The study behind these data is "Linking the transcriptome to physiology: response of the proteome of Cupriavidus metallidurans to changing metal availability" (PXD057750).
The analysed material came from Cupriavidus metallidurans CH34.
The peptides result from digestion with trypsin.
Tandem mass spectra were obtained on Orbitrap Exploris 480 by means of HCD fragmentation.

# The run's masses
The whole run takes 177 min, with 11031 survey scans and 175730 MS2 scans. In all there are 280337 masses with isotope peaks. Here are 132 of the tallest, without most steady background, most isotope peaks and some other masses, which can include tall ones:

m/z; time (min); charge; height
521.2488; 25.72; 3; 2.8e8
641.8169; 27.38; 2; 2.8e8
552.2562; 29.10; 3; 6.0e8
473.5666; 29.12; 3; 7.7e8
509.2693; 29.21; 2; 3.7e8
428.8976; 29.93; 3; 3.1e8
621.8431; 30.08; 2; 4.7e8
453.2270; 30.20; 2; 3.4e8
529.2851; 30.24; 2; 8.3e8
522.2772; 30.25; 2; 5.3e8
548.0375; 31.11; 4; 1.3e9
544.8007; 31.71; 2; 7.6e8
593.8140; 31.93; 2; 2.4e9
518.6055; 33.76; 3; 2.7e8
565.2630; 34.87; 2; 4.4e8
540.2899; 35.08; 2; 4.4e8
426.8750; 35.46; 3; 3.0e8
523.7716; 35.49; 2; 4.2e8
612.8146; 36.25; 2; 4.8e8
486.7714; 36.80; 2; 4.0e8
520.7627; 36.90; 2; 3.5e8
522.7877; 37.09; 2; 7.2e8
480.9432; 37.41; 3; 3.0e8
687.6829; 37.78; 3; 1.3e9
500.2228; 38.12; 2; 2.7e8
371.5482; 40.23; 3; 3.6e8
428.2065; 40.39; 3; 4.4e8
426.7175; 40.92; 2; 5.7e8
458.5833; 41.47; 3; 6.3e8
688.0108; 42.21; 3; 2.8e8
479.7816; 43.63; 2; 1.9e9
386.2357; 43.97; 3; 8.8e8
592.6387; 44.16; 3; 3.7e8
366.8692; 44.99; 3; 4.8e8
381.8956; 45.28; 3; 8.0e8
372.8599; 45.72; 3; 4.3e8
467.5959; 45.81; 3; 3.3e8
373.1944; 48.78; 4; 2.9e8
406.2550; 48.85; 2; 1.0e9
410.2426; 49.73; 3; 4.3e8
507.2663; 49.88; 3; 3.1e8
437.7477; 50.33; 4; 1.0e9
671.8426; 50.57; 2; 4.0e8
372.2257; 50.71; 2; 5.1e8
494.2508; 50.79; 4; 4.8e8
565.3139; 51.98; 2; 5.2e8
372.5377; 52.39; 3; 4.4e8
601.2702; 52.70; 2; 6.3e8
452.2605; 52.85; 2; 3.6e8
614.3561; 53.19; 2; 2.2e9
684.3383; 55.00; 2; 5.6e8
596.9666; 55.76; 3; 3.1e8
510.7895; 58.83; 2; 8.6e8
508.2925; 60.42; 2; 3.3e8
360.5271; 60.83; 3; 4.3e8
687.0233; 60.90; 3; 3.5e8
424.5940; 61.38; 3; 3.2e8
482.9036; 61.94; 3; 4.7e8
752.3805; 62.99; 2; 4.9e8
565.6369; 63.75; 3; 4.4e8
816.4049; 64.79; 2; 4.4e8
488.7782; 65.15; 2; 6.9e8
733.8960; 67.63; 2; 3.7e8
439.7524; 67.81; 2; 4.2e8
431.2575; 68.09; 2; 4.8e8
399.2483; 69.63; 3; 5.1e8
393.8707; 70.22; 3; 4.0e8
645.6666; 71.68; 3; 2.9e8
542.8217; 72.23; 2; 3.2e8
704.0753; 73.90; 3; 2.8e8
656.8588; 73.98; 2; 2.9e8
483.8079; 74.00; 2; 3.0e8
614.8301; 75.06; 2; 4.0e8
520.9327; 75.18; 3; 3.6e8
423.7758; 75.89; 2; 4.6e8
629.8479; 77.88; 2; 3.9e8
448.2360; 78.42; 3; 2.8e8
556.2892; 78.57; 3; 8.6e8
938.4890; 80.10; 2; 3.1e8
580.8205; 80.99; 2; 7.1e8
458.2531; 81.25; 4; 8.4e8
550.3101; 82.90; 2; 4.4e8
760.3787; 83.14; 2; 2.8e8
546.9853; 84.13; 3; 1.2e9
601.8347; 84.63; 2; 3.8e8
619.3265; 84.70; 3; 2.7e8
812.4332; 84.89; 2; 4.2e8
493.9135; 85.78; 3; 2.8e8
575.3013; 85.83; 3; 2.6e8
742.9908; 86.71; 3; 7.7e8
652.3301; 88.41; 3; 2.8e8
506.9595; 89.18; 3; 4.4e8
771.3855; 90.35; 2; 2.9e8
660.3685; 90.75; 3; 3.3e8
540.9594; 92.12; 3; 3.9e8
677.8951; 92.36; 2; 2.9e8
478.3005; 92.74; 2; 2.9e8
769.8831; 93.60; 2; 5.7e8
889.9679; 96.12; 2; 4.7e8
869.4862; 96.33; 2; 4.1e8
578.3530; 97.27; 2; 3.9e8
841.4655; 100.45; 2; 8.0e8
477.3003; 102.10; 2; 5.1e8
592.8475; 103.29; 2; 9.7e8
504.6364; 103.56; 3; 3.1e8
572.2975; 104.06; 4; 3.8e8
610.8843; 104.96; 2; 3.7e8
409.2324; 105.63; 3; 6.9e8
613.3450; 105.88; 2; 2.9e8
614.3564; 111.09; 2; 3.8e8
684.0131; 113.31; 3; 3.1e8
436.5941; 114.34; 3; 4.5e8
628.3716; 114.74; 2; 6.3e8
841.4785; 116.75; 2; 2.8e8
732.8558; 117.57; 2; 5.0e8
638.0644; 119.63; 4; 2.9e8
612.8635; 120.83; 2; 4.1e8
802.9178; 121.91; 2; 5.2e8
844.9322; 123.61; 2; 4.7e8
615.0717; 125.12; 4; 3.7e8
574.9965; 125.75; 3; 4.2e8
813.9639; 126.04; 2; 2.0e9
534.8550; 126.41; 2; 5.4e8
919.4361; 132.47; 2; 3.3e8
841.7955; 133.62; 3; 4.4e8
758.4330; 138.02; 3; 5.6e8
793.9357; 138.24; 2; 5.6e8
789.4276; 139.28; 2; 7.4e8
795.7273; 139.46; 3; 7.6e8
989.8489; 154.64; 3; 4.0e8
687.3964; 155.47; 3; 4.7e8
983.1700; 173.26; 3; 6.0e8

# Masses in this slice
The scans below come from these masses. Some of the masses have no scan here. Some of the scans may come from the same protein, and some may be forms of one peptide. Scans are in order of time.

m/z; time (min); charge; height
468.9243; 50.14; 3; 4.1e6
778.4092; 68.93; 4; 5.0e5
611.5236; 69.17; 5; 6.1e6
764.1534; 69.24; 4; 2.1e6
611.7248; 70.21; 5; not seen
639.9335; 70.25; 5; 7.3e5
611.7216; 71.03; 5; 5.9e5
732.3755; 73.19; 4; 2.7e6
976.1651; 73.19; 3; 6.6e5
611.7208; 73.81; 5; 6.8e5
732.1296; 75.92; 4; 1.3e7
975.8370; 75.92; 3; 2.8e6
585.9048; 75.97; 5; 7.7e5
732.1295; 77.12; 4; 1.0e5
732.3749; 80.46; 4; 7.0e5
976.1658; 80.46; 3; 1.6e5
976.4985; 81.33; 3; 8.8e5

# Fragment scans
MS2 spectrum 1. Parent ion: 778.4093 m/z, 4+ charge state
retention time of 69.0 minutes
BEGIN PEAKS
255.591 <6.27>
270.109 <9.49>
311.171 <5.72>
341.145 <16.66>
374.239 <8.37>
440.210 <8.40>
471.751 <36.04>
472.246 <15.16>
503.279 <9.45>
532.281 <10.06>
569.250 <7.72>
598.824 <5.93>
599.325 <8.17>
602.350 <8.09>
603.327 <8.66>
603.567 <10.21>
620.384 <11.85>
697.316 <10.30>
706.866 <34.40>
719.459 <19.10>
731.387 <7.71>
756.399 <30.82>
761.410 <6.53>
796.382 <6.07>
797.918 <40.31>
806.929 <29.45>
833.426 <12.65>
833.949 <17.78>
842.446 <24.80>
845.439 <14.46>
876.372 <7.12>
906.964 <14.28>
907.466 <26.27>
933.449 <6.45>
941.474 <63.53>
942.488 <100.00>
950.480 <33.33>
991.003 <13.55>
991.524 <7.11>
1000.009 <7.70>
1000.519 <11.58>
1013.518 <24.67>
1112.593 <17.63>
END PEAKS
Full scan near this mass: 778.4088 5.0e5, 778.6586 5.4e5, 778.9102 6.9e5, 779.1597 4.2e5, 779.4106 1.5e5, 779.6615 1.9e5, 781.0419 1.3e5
Sequence: K[Carbamidomethyl]LAHIVPNHETDVTAESVVAPNEVEQVK (0.50) / KLAH[Carbamidomethyl]IVPNHETDVTAESVVAPNEVEQVK (0.15) / [Carbamidomethyl]-KLAHIVPNHETDVTAESVVAPNEVEQVK (0.05)
Same sequence; the site is what is uncertain.
Source protein: Phosphoribosylaminoimidazole-succinocarboxamide synthase (purC, Q1LR36), if the peptide is right
What each peak is for the first candidate: y3 (374.239); y4 (503.279); y5 (602.350); y6 (731.387); y7 (845.439); y8 (942.488); y8++ (471.751); y9 (1013.518); y10 (1112.593); y17++ (907.466); b5 (620.384); b6 (719.459); b10++ (598.824); b12++ (706.866); b13++ (756.399); b14++ (806.929); b15++ (842.446); b16++ (906.964); b17++ (950.480); b18++ (1000.009); b14-H2O++ (797.918); b15-H2O++ (833.426); b17-H2O++ (941.474); b18-H2O++ (991.003); int. VPN (311.171); int. PNE (341.145); int. PNEV (440.210); int. PNEVEQ (697.316); b10++ 13C (599.325); b18++ 13C (1000.519)

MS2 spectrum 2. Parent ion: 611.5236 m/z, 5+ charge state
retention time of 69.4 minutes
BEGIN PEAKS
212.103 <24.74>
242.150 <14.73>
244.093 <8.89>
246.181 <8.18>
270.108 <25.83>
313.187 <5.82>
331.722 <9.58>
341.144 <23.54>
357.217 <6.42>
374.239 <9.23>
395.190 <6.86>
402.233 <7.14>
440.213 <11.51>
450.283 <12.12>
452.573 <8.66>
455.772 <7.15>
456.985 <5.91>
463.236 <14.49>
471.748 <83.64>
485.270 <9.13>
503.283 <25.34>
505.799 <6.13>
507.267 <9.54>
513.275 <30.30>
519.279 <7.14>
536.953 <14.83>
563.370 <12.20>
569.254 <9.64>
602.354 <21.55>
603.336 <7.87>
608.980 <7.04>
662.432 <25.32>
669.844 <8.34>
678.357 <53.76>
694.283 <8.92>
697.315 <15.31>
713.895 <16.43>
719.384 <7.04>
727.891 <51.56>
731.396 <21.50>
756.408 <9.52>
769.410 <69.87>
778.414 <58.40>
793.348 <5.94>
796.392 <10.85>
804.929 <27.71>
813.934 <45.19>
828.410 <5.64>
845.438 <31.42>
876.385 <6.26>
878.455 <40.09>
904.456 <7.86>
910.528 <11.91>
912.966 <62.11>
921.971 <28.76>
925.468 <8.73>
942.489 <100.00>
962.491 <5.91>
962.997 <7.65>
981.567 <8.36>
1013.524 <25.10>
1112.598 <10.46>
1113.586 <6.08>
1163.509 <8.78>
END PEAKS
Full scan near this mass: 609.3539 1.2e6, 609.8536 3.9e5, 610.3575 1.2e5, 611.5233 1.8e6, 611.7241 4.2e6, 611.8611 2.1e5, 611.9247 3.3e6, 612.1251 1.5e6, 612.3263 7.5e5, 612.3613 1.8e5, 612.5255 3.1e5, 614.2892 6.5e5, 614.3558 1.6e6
Sequence: KLAHIVPNHETDVTAESVVAPNEVEQVK (0.99)
Source protein: Phosphoribosylaminoimidazole-succinocarboxamide synthase (purC, Q1LR36)
What each peak is: y2 (246.181); y3 (374.239); y4 (503.283); y5 (602.354); y6 (731.396); y7 (845.438); y8 (942.489); y8++ (471.748); y9 (1013.524); y9++ (507.267); y10 (1112.598); b4 (450.283); b5 (563.370); b6 (662.432); b6++ (331.722); b9++ (505.799); b12++ (678.357); b12+++ (452.573); b13++ (727.891); b14++ (778.414); b14+++ (519.279); b15++ (813.934); b16++ (878.455); b17++ (921.971); y3-NH3 (357.217); y4-H2O (485.270); y7-NH3 (828.410); y8-NH3 (925.468); y8-NH3++ (463.236); b12-NH3++ (669.844); b13-NH3++ (719.384); b14-H2O++ (769.410); b15-H2O++ (804.929); b17-H2O++ (912.966); b18-H2O++ (962.491); b18-NH3++ (962.997); int. PN (212.103); int. NE (244.093); int. PNE (341.144); int. PNEV (440.213); int. PNEVE (569.254); int. PNHETD (694.283); int. PNEVEQ (697.315)

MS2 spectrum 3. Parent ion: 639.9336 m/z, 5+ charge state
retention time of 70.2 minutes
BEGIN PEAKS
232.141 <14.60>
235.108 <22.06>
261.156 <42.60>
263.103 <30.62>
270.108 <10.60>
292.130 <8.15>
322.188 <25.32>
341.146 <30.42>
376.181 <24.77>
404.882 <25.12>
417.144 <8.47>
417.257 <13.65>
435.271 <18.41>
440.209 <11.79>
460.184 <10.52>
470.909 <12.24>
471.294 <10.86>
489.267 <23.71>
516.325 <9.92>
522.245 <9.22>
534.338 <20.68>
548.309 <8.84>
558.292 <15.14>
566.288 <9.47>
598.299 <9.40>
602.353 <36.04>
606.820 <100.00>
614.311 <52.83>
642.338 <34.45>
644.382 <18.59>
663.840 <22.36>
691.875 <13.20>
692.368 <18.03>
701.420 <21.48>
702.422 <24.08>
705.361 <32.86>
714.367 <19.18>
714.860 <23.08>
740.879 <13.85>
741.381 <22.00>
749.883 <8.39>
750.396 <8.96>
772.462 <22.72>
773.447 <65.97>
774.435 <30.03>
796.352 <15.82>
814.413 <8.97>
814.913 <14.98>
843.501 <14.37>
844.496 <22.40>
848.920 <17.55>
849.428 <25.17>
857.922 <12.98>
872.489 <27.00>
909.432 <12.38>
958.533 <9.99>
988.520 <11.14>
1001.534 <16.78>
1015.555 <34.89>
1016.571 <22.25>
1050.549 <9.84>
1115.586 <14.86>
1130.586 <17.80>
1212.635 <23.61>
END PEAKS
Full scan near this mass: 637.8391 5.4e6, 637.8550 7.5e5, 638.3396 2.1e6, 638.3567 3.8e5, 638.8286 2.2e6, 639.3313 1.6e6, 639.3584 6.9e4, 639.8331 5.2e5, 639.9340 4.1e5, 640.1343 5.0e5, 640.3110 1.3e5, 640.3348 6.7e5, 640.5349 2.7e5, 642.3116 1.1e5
Sequence: LAHIVPNHETDVTAESVVAPNEVEQVK[Carbamidomethyl]GR (0.75)
Source protein: Phosphoribosylaminoimidazole-succinocarboxamide synthase (purC, Q1LR36), if the peptide is right
What each peak is: y2 (232.141); y3 (417.257); y4 (516.325); y5 (644.382); y7 (872.489); y8 (1001.534); y9 (1115.586); y9++ (558.292); y10 (1212.635); y10++ (606.820); y10+++ (404.882); y11++ (642.338); y12++ (691.875); b3 (322.188); b4 (435.271); b5 (534.338); b11++ (614.311); b12++ (663.840); b13++ (714.367); b14++ (749.883); b15++ (814.413); b16++ (857.922); y10-NH3++ (598.299); b13-H2O++ (705.361); b14-H2O++ (740.879); b14-NH3++ (741.381); b16-H2O++ (848.920); int. PNE (341.146); b15++ 13C (814.913); b16-H2O++ 13C (849.428)

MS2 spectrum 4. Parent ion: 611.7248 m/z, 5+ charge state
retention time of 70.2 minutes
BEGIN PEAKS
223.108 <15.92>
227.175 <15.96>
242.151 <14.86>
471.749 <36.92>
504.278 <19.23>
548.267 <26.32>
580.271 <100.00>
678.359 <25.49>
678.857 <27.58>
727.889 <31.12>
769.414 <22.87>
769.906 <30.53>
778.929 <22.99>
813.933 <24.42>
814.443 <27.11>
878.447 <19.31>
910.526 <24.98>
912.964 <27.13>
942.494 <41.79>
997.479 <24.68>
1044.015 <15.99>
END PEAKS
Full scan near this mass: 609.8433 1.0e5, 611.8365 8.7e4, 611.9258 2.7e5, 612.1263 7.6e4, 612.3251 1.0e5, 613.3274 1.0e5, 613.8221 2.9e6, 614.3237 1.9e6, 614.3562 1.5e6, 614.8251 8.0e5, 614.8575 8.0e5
Sequence: KLAHIVPNHETDVTAESVVAPNEVEQVK selected as M+1 (0.60)
Source protein: Phosphoribosylaminoimidazole-succinocarboxamide synthase (purC, Q1LR36), if the peptide is right
What each peak is: y8 (942.494); y8++ (471.749); b12++ (678.359); b13++ (727.889); b15++ (813.933); b16++ (878.447); b14-H2O++ (769.414); b14-NH3++ (769.906); b17-H2O++ (912.964); b12++ 13C (678.857)

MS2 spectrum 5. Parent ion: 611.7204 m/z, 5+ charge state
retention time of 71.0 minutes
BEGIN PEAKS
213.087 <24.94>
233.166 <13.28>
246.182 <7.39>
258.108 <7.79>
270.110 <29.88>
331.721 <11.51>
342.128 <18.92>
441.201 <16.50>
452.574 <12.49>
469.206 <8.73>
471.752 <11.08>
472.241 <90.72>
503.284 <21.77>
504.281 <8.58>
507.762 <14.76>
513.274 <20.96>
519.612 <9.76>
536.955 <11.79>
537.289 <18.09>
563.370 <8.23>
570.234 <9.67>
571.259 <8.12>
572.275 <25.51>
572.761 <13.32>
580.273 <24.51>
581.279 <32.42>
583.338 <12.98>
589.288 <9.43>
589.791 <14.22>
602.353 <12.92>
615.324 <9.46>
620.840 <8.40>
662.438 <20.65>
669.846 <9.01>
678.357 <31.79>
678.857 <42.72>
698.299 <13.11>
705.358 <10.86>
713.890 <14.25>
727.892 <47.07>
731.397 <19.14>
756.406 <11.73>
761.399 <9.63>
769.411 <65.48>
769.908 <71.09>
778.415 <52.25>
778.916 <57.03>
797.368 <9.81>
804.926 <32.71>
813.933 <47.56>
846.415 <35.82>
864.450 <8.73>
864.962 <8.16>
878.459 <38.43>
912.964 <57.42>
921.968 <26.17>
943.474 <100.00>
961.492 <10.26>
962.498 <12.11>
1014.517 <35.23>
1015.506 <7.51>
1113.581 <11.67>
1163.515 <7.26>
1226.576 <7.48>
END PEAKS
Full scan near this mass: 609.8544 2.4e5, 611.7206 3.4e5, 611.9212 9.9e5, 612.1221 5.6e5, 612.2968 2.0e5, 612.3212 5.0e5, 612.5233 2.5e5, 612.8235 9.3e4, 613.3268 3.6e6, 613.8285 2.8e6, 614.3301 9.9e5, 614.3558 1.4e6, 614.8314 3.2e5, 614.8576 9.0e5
Against scan 2, the neutral mass is about 0.98 Da heavier. Recurring here: that scan's b14++, b15++, b16++, b17++, y2, y4, y5 and y6. Moved by the same mass, divided by the ion's charge: scan 2's y7 to 846.415, y8 to 943.474, y8++ to 472.241, y9 to 1014.517, y9++ to 507.762.
Sequence: KLAHIVPNHETDVTAESVVAPN[Deamidated]EVEQVK (0.99)
Source protein: Phosphoribosylaminoimidazole-succinocarboxamide synthase (purC, Q1LR36)
What each peak is: y2 (246.182); y4 (503.284); y5 (602.353); y6 (731.397); y7 (846.415); y8 (943.474); y8++ (472.241); y9 (1014.517); y9++ (507.762); y10 (1113.581); b5 (563.370); b6 (662.438); b6++ (331.721); b11++ (620.840); b12++ (678.357); b12+++ (452.574); b13++ (727.892); b14++ (778.415); b15++ (813.933); b16++ (878.459); b17++ (921.968); b12-NH3++ (669.846); b14-H2O++ (769.411); b14-NH3++ (769.908); b15-H2O++ (804.926); b17-H2O++ (912.964); b18-H2O++ (962.498); int. PN[Deamidated] (213.087); int. EQ (258.108); int. PN[Deamidated]E (342.128); int. PN[Deamidated]EV (441.201); int. PN[Deamidated]EVEQ (698.299); b12++ 13C (678.857); b14++ 13C (778.916)

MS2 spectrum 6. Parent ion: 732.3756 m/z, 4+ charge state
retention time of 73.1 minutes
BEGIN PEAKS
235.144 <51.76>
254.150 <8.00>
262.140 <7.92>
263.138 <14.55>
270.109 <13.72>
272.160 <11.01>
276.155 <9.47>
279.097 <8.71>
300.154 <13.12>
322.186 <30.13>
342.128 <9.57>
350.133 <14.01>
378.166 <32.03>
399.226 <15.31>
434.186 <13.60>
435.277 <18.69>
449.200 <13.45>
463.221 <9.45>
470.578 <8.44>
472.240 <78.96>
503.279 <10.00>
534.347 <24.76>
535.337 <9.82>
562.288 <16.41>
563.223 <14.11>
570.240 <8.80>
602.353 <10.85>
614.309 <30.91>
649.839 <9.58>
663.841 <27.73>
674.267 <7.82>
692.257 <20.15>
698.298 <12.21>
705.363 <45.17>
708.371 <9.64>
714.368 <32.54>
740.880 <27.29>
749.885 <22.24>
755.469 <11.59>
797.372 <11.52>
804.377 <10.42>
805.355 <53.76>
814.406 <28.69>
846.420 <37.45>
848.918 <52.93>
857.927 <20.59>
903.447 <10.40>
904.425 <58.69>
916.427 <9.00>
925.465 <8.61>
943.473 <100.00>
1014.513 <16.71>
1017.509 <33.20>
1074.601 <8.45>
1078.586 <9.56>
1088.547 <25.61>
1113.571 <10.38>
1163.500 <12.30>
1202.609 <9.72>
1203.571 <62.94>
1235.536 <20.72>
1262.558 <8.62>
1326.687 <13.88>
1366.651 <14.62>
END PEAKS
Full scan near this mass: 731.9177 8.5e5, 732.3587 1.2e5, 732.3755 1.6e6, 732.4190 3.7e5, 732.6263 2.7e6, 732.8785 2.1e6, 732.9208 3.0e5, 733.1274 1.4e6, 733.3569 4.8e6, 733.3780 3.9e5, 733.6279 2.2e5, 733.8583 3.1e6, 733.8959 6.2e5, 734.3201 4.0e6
Compared with scan 5, the neutral mass is about 128.09 Da lighter. Shared peaks include that scan's y4, y5, y7, y8, y8++, y9 and y10. Shifted by that mass, divided by the ion's charge: that scan's b5 to 435.277 (b4 here), b6 to 534.347 (b5 here), b12++ to 614.309 (b11++ here), b13++ to 663.841 (b12++ here), b14++ to 714.368 (b13++ here).
Sequence: LAHIVPNHETDVTAESVVAPN[Deamidated]EVEQVK (0.98)
Source protein: Phosphoribosylaminoimidazole-succinocarboxamide synthase (purC, Q1LR36)
What each peak is: y4 (503.279); y5 (602.353); y7 (846.420); y8 (943.473); y8++ (472.240); y9 (1014.513); y10 (1113.571); b3 (322.186); b4 (435.277); b5 (534.347); b11++ (614.309); b12 (1326.687); b12++ (663.841); b13++ (714.368); b14++ (749.885); b15++ (814.406); b16++ (857.927); y8-H2O (925.465); b13-H2O++ (705.363); b14-H2O++ (740.880); b16-H2O++ (848.918); int. VTA-H2O (254.150); int. VTA (272.160); int. PN[Deamidated]E (342.128); int. PN[Deamidated]EVE (570.240); int. PN[Deamidated]EVEQ (698.298)

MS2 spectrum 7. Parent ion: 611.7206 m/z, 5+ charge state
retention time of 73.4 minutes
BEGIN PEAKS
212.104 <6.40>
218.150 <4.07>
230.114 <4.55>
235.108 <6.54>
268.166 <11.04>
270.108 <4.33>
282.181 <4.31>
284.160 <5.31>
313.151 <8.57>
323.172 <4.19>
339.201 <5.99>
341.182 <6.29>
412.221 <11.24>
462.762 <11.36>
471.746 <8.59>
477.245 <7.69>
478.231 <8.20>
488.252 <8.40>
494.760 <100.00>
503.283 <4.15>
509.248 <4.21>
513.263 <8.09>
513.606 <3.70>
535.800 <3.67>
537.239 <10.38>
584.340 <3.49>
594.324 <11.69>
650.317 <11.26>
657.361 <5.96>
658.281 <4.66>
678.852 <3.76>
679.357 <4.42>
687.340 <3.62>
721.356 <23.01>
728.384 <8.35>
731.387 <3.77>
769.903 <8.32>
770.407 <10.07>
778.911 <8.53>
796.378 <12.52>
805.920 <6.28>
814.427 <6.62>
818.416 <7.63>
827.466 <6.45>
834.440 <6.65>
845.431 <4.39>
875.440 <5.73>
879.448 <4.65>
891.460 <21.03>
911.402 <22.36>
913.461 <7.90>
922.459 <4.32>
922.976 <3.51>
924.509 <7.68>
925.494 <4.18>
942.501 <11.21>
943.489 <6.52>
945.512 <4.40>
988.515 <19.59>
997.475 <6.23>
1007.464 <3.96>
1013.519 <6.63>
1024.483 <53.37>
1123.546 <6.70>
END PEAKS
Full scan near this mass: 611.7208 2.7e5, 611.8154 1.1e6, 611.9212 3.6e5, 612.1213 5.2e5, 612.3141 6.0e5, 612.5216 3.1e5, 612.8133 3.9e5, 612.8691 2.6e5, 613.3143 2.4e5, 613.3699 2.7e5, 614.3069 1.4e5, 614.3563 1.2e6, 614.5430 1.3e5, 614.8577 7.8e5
Compared with scan 2, this peptide measures about 0.99 Da heavier. Recurring here: scan 2's y4, y6, y7, y8, y8++ and y9. Moved by the same mass, divided by the ion's charge: that scan's b12++ to 678.852, b13++ to 728.384, b14++ to 778.911, b15++ to 814.427, b17++ to 922.459.
Sequence: KLAHIVPN[Deamidated]HETDVTAESVVAPNEVEQVK (0.70)
Source protein: Phosphoribosylaminoimidazole-succinocarboxamide synthase (purC, Q1LR36), if the peptide is right
What each peak is: y4 (503.283); y6 (731.387); y7 (845.431); y8 (942.501); y8++ (471.746); y9 (1013.519); b5++ (282.181); b12++ (678.852); b13++ (728.384); b14++ (778.911); b15++ (814.427); b17++ (922.459); b23+++ (818.416); y5-H2O (584.340); b14-H2O++ (769.903); b14-NH3++ (770.407); b15-NH3++ (805.920); b17-H2O++ (913.461); b12++ 13C (679.357)

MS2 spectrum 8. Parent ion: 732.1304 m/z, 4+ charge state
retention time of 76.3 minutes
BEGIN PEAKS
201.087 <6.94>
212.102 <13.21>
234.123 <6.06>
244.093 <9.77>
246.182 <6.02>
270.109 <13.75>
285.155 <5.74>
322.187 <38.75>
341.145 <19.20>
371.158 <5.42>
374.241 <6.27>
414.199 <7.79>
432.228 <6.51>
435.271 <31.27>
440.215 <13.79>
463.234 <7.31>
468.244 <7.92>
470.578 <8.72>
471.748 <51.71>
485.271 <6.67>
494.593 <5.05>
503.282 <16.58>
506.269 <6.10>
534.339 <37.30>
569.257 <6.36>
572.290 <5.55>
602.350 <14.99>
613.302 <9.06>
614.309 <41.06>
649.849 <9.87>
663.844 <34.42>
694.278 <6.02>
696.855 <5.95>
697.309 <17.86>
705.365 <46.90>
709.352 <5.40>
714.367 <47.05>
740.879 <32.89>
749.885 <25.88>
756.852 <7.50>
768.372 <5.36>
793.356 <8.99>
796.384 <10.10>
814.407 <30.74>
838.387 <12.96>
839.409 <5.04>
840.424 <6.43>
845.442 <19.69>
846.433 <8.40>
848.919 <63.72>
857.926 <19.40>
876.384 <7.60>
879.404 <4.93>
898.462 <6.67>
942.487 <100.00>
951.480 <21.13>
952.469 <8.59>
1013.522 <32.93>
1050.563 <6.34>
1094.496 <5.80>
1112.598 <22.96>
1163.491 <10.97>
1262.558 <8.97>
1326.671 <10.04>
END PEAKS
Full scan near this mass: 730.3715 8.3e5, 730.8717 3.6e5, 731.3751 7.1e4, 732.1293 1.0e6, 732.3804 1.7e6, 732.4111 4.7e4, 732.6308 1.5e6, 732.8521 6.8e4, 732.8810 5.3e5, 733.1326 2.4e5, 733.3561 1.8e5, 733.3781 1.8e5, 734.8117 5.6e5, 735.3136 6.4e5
Compared with scan 6, the neutral mass is about 0.98 Da lighter. Recurring here: that scan's b12, b12++, b13++, b14++, b15++, b16++, y4 and y5. Shifted by that mass, divided by the ion's charge: that scan's y7 to 845.442, y8 to 942.487, y8++ to 471.748, y9 to 1013.522.
Sequence: LAHIVPNHETDVTAESVVAPNEVEQVK (0.99)
Source protein: Phosphoribosylaminoimidazole-succinocarboxamide synthase (purC, Q1LR36)
What each peak is: y2 (246.182); y3 (374.241); y4 (503.282); y5 (602.350); y7 (845.442); y8 (942.487); y8++ (471.748); y9 (1013.522); y12++ (649.849); b3 (322.187); b4 (435.271); b5 (534.339); b9++ (506.269); b11++ (614.309); b12 (1326.671); b12++ (663.844); b13++ (714.367); b14++ (749.885); b15++ (814.407); b16++ (857.926); b16+++ (572.290); y4-H2O (485.271); y8-NH3++ (463.234); b13-H2O++ (705.365); b14-H2O++ (740.879); b16-H2O++ (848.919); int. AE (201.087); int. PN (212.102); int. NE (244.093); int. PNE (341.145); int. PNEV (440.215); int. PNEVE (569.257); int. PNHETD (694.278)

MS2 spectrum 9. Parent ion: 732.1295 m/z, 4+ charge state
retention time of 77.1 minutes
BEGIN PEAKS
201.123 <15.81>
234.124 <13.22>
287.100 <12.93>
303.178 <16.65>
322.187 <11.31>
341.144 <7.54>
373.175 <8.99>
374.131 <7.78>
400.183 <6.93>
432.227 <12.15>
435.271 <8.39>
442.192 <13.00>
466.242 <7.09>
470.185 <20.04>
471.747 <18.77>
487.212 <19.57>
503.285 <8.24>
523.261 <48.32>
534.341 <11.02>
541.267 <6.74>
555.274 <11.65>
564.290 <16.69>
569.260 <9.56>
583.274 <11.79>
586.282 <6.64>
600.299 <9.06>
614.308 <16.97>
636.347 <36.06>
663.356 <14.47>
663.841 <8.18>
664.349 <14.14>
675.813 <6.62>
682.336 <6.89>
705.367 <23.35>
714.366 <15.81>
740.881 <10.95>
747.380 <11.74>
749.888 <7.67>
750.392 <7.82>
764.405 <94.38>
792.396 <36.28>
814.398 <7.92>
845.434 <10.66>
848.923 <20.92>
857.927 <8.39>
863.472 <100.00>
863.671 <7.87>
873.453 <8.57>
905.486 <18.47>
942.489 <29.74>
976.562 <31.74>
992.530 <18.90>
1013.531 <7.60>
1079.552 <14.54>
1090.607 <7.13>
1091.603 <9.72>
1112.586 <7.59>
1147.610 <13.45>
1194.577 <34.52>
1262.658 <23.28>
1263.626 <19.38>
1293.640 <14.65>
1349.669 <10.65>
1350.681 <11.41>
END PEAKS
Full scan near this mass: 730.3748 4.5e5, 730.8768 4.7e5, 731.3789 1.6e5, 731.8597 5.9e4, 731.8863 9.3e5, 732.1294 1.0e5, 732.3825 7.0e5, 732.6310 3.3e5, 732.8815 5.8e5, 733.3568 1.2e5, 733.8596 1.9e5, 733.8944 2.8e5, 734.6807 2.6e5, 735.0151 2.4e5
Same precursor as scan 8. Recurring here: scan 8's b14++, b15++, b16++, y4, y7, y8, y8++ and y9.
Sequence: LAHIVPNHETDVTAESVVAPNEVEQVK (0.99)
Source protein: Phosphoribosylaminoimidazole-succinocarboxamide synthase (purC, Q1LR36)
What each peak is: y4 (503.285); y7 (845.434); y8 (942.489); y8++ (471.747); y9 (1013.531); b3 (322.187); b4 (435.271); b5 (534.341); b10 (1112.586); b11++ (614.308); b12++ (663.841); b13++ (714.366); b14++ (749.888); b15++ (814.398); b16++ (857.927); y24-H2O++ (1293.640); b13-H2O++ (705.367); b14-H2O++ (740.881); b16-H2O++ (848.923); int. PNE (341.144); int. PNEVE (569.260); b14++ 13C (750.392)
Probably co-isolated: LSDGNLVQLGYGAR/2 at m/z 731.89, with b2 (201.123); y3 (303.178); b4 (373.175); y4 (466.242); b5 (487.212); y5 (523.261); b6 (600.299); y6 (636.347); y7 (764.405); y8 (863.472); y9 (976.562); y10 (1090.607)

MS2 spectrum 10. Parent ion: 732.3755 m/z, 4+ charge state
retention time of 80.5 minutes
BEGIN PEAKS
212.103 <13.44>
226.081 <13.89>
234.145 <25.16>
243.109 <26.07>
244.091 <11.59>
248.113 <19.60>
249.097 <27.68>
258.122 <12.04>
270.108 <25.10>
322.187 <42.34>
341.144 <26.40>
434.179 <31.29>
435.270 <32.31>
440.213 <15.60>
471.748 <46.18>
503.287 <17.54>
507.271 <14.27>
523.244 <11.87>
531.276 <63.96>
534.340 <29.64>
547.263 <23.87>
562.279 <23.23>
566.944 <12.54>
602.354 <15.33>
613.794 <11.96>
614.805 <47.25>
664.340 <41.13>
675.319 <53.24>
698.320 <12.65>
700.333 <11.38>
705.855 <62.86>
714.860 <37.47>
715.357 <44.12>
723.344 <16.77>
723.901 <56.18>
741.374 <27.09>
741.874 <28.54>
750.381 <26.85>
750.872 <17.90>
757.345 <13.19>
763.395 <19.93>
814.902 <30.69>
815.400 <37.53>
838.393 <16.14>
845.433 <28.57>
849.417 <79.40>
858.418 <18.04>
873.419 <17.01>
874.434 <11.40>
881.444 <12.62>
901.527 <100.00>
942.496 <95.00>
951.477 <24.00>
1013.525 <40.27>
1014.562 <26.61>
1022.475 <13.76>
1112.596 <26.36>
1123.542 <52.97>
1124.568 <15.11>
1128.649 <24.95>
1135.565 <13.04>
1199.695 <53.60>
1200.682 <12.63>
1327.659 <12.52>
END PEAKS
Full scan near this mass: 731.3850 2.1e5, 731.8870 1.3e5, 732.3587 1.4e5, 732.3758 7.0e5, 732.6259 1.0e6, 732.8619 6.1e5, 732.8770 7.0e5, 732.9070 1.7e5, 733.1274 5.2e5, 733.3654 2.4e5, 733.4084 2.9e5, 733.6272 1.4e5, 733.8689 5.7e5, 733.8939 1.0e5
Same precursor as scan 6, but 7 min later. A modification may sit on another residue here, which would move the fragments between the two sites. Shared peaks include that scan's b3, b4, b5, y4 and y5.
Sequence: LAHIVPN[Deamidated]HETDVTAESVVAPNEVEQVK (0.90)
Source protein: Phosphoribosylaminoimidazole-succinocarboxamide synthase (purC, Q1LR36)
What each peak is: y4 (503.287); y5 (602.354); y7 (845.433); y8 (942.496); y8++ (471.748); y9 (1013.525); y9++ (507.271); y10 (1112.596); b3 (322.187); b4 (435.270); b5 (534.340); b11++ (614.805); b12 (1327.659); b12++ (664.340); b13++ (714.860); b14++ (750.381); b15++ (814.902); b16++ (858.418); b13-H2O++ (705.855); b14-H2O++ (741.374); b14-NH3++ (741.874); b16-H2O++ (849.417); int. PN (212.103); int. PNE (341.144); int. PNEV (440.213); b13++ 13C (715.357); b15++ 13C (815.400)

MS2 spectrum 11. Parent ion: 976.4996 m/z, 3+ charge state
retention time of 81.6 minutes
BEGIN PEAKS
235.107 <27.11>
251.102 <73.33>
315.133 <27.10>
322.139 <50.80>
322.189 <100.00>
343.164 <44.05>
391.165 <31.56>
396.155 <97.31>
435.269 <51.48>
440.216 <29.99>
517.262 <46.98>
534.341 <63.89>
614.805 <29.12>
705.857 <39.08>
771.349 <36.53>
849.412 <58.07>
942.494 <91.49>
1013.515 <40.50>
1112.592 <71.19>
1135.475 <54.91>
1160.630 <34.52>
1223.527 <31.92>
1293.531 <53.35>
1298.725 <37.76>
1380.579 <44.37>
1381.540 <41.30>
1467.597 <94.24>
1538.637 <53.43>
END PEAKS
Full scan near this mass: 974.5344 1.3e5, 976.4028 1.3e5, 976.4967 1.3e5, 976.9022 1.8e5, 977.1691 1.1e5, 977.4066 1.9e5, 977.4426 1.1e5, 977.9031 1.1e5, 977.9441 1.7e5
Sequence: LAHIVPN[Deamidated]HETDVTAESVVAPNEVEQVK selected as M+1 (0.90)
Source protein: Phosphoribosylaminoimidazole-succinocarboxamide synthase (purC, Q1LR36)
What each peak is: y8 (942.494); y9 (1013.515); y10 (1112.592); b3 (322.189); b4 (435.269); b5 (534.341); b11++ (614.805); b13-H2O++ (705.857); b16-H2O++ (849.412); int. NEV (343.164); int. PNEV (440.216)

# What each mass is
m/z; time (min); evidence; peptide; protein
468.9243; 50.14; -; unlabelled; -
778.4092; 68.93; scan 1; K[Carbamidomethyl]LAHIVPNHETDVTAESVVAPNEVEQVK (uncertain); purC, if the peptide is right
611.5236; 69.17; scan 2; KLAHIVPNHETDVTAESVVAPNEVEQVK; purC
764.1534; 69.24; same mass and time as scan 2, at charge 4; KLAHIVPNHETDVTAESVVAPNEVEQVK; purC
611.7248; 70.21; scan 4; KLAHIVPNHETDVTAESVVAPNEVEQVK selected as M+1 (uncertain); purC, if the peptide is right
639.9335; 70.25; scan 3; LAHIVPNHETDVTAESVVAPNEVEQVK[Carbamidomethyl]GR (uncertain); purC, if the peptide is right
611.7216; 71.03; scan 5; KLAHIVPNHETDVTAESVVAPN[Deamidated]EVEQVK; purC
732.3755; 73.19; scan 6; LAHIVPNHETDVTAESVVAPN[Deamidated]EVEQVK; purC
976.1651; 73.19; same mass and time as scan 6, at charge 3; LAHIVPNHETDVTAESVVAPN[Deamidated]EVEQVK; purC
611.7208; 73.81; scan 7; KLAHIVPN[Deamidated]HETDVTAESVVAPNEVEQVK (uncertain); purC, if the peptide is right
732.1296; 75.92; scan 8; LAHIVPNHETDVTAESVVAPNEVEQVK; purC
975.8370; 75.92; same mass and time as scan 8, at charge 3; LAHIVPNHETDVTAESVVAPNEVEQVK; purC
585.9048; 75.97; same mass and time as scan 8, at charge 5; LAHIVPNHETDVTAESVVAPNEVEQVK; purC
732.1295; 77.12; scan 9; LAHIVPNHETDVTAESVVAPNEVEQVK; purC
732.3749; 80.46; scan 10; LAHIVPN[Deamidated]HETDVTAESVVAPNEVEQVK; purC
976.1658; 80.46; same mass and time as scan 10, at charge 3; LAHIVPN[Deamidated]HETDVTAESVVAPNEVEQVK; purC
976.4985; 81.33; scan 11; LAHIVPN[Deamidated]HETDVTAESVVAPNEVEQVK selected as M+1; purC

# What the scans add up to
- Scans 2, 5, 6, 8, 9, 10 and 11: 2 peptides of Phosphoribosylaminoimidazole-succinocarboxamide synthase (purC, Q1LR36). These scans cover residues 68-95 of its 302 residues. Scans 1, 3, 4 and 7 may belong here too.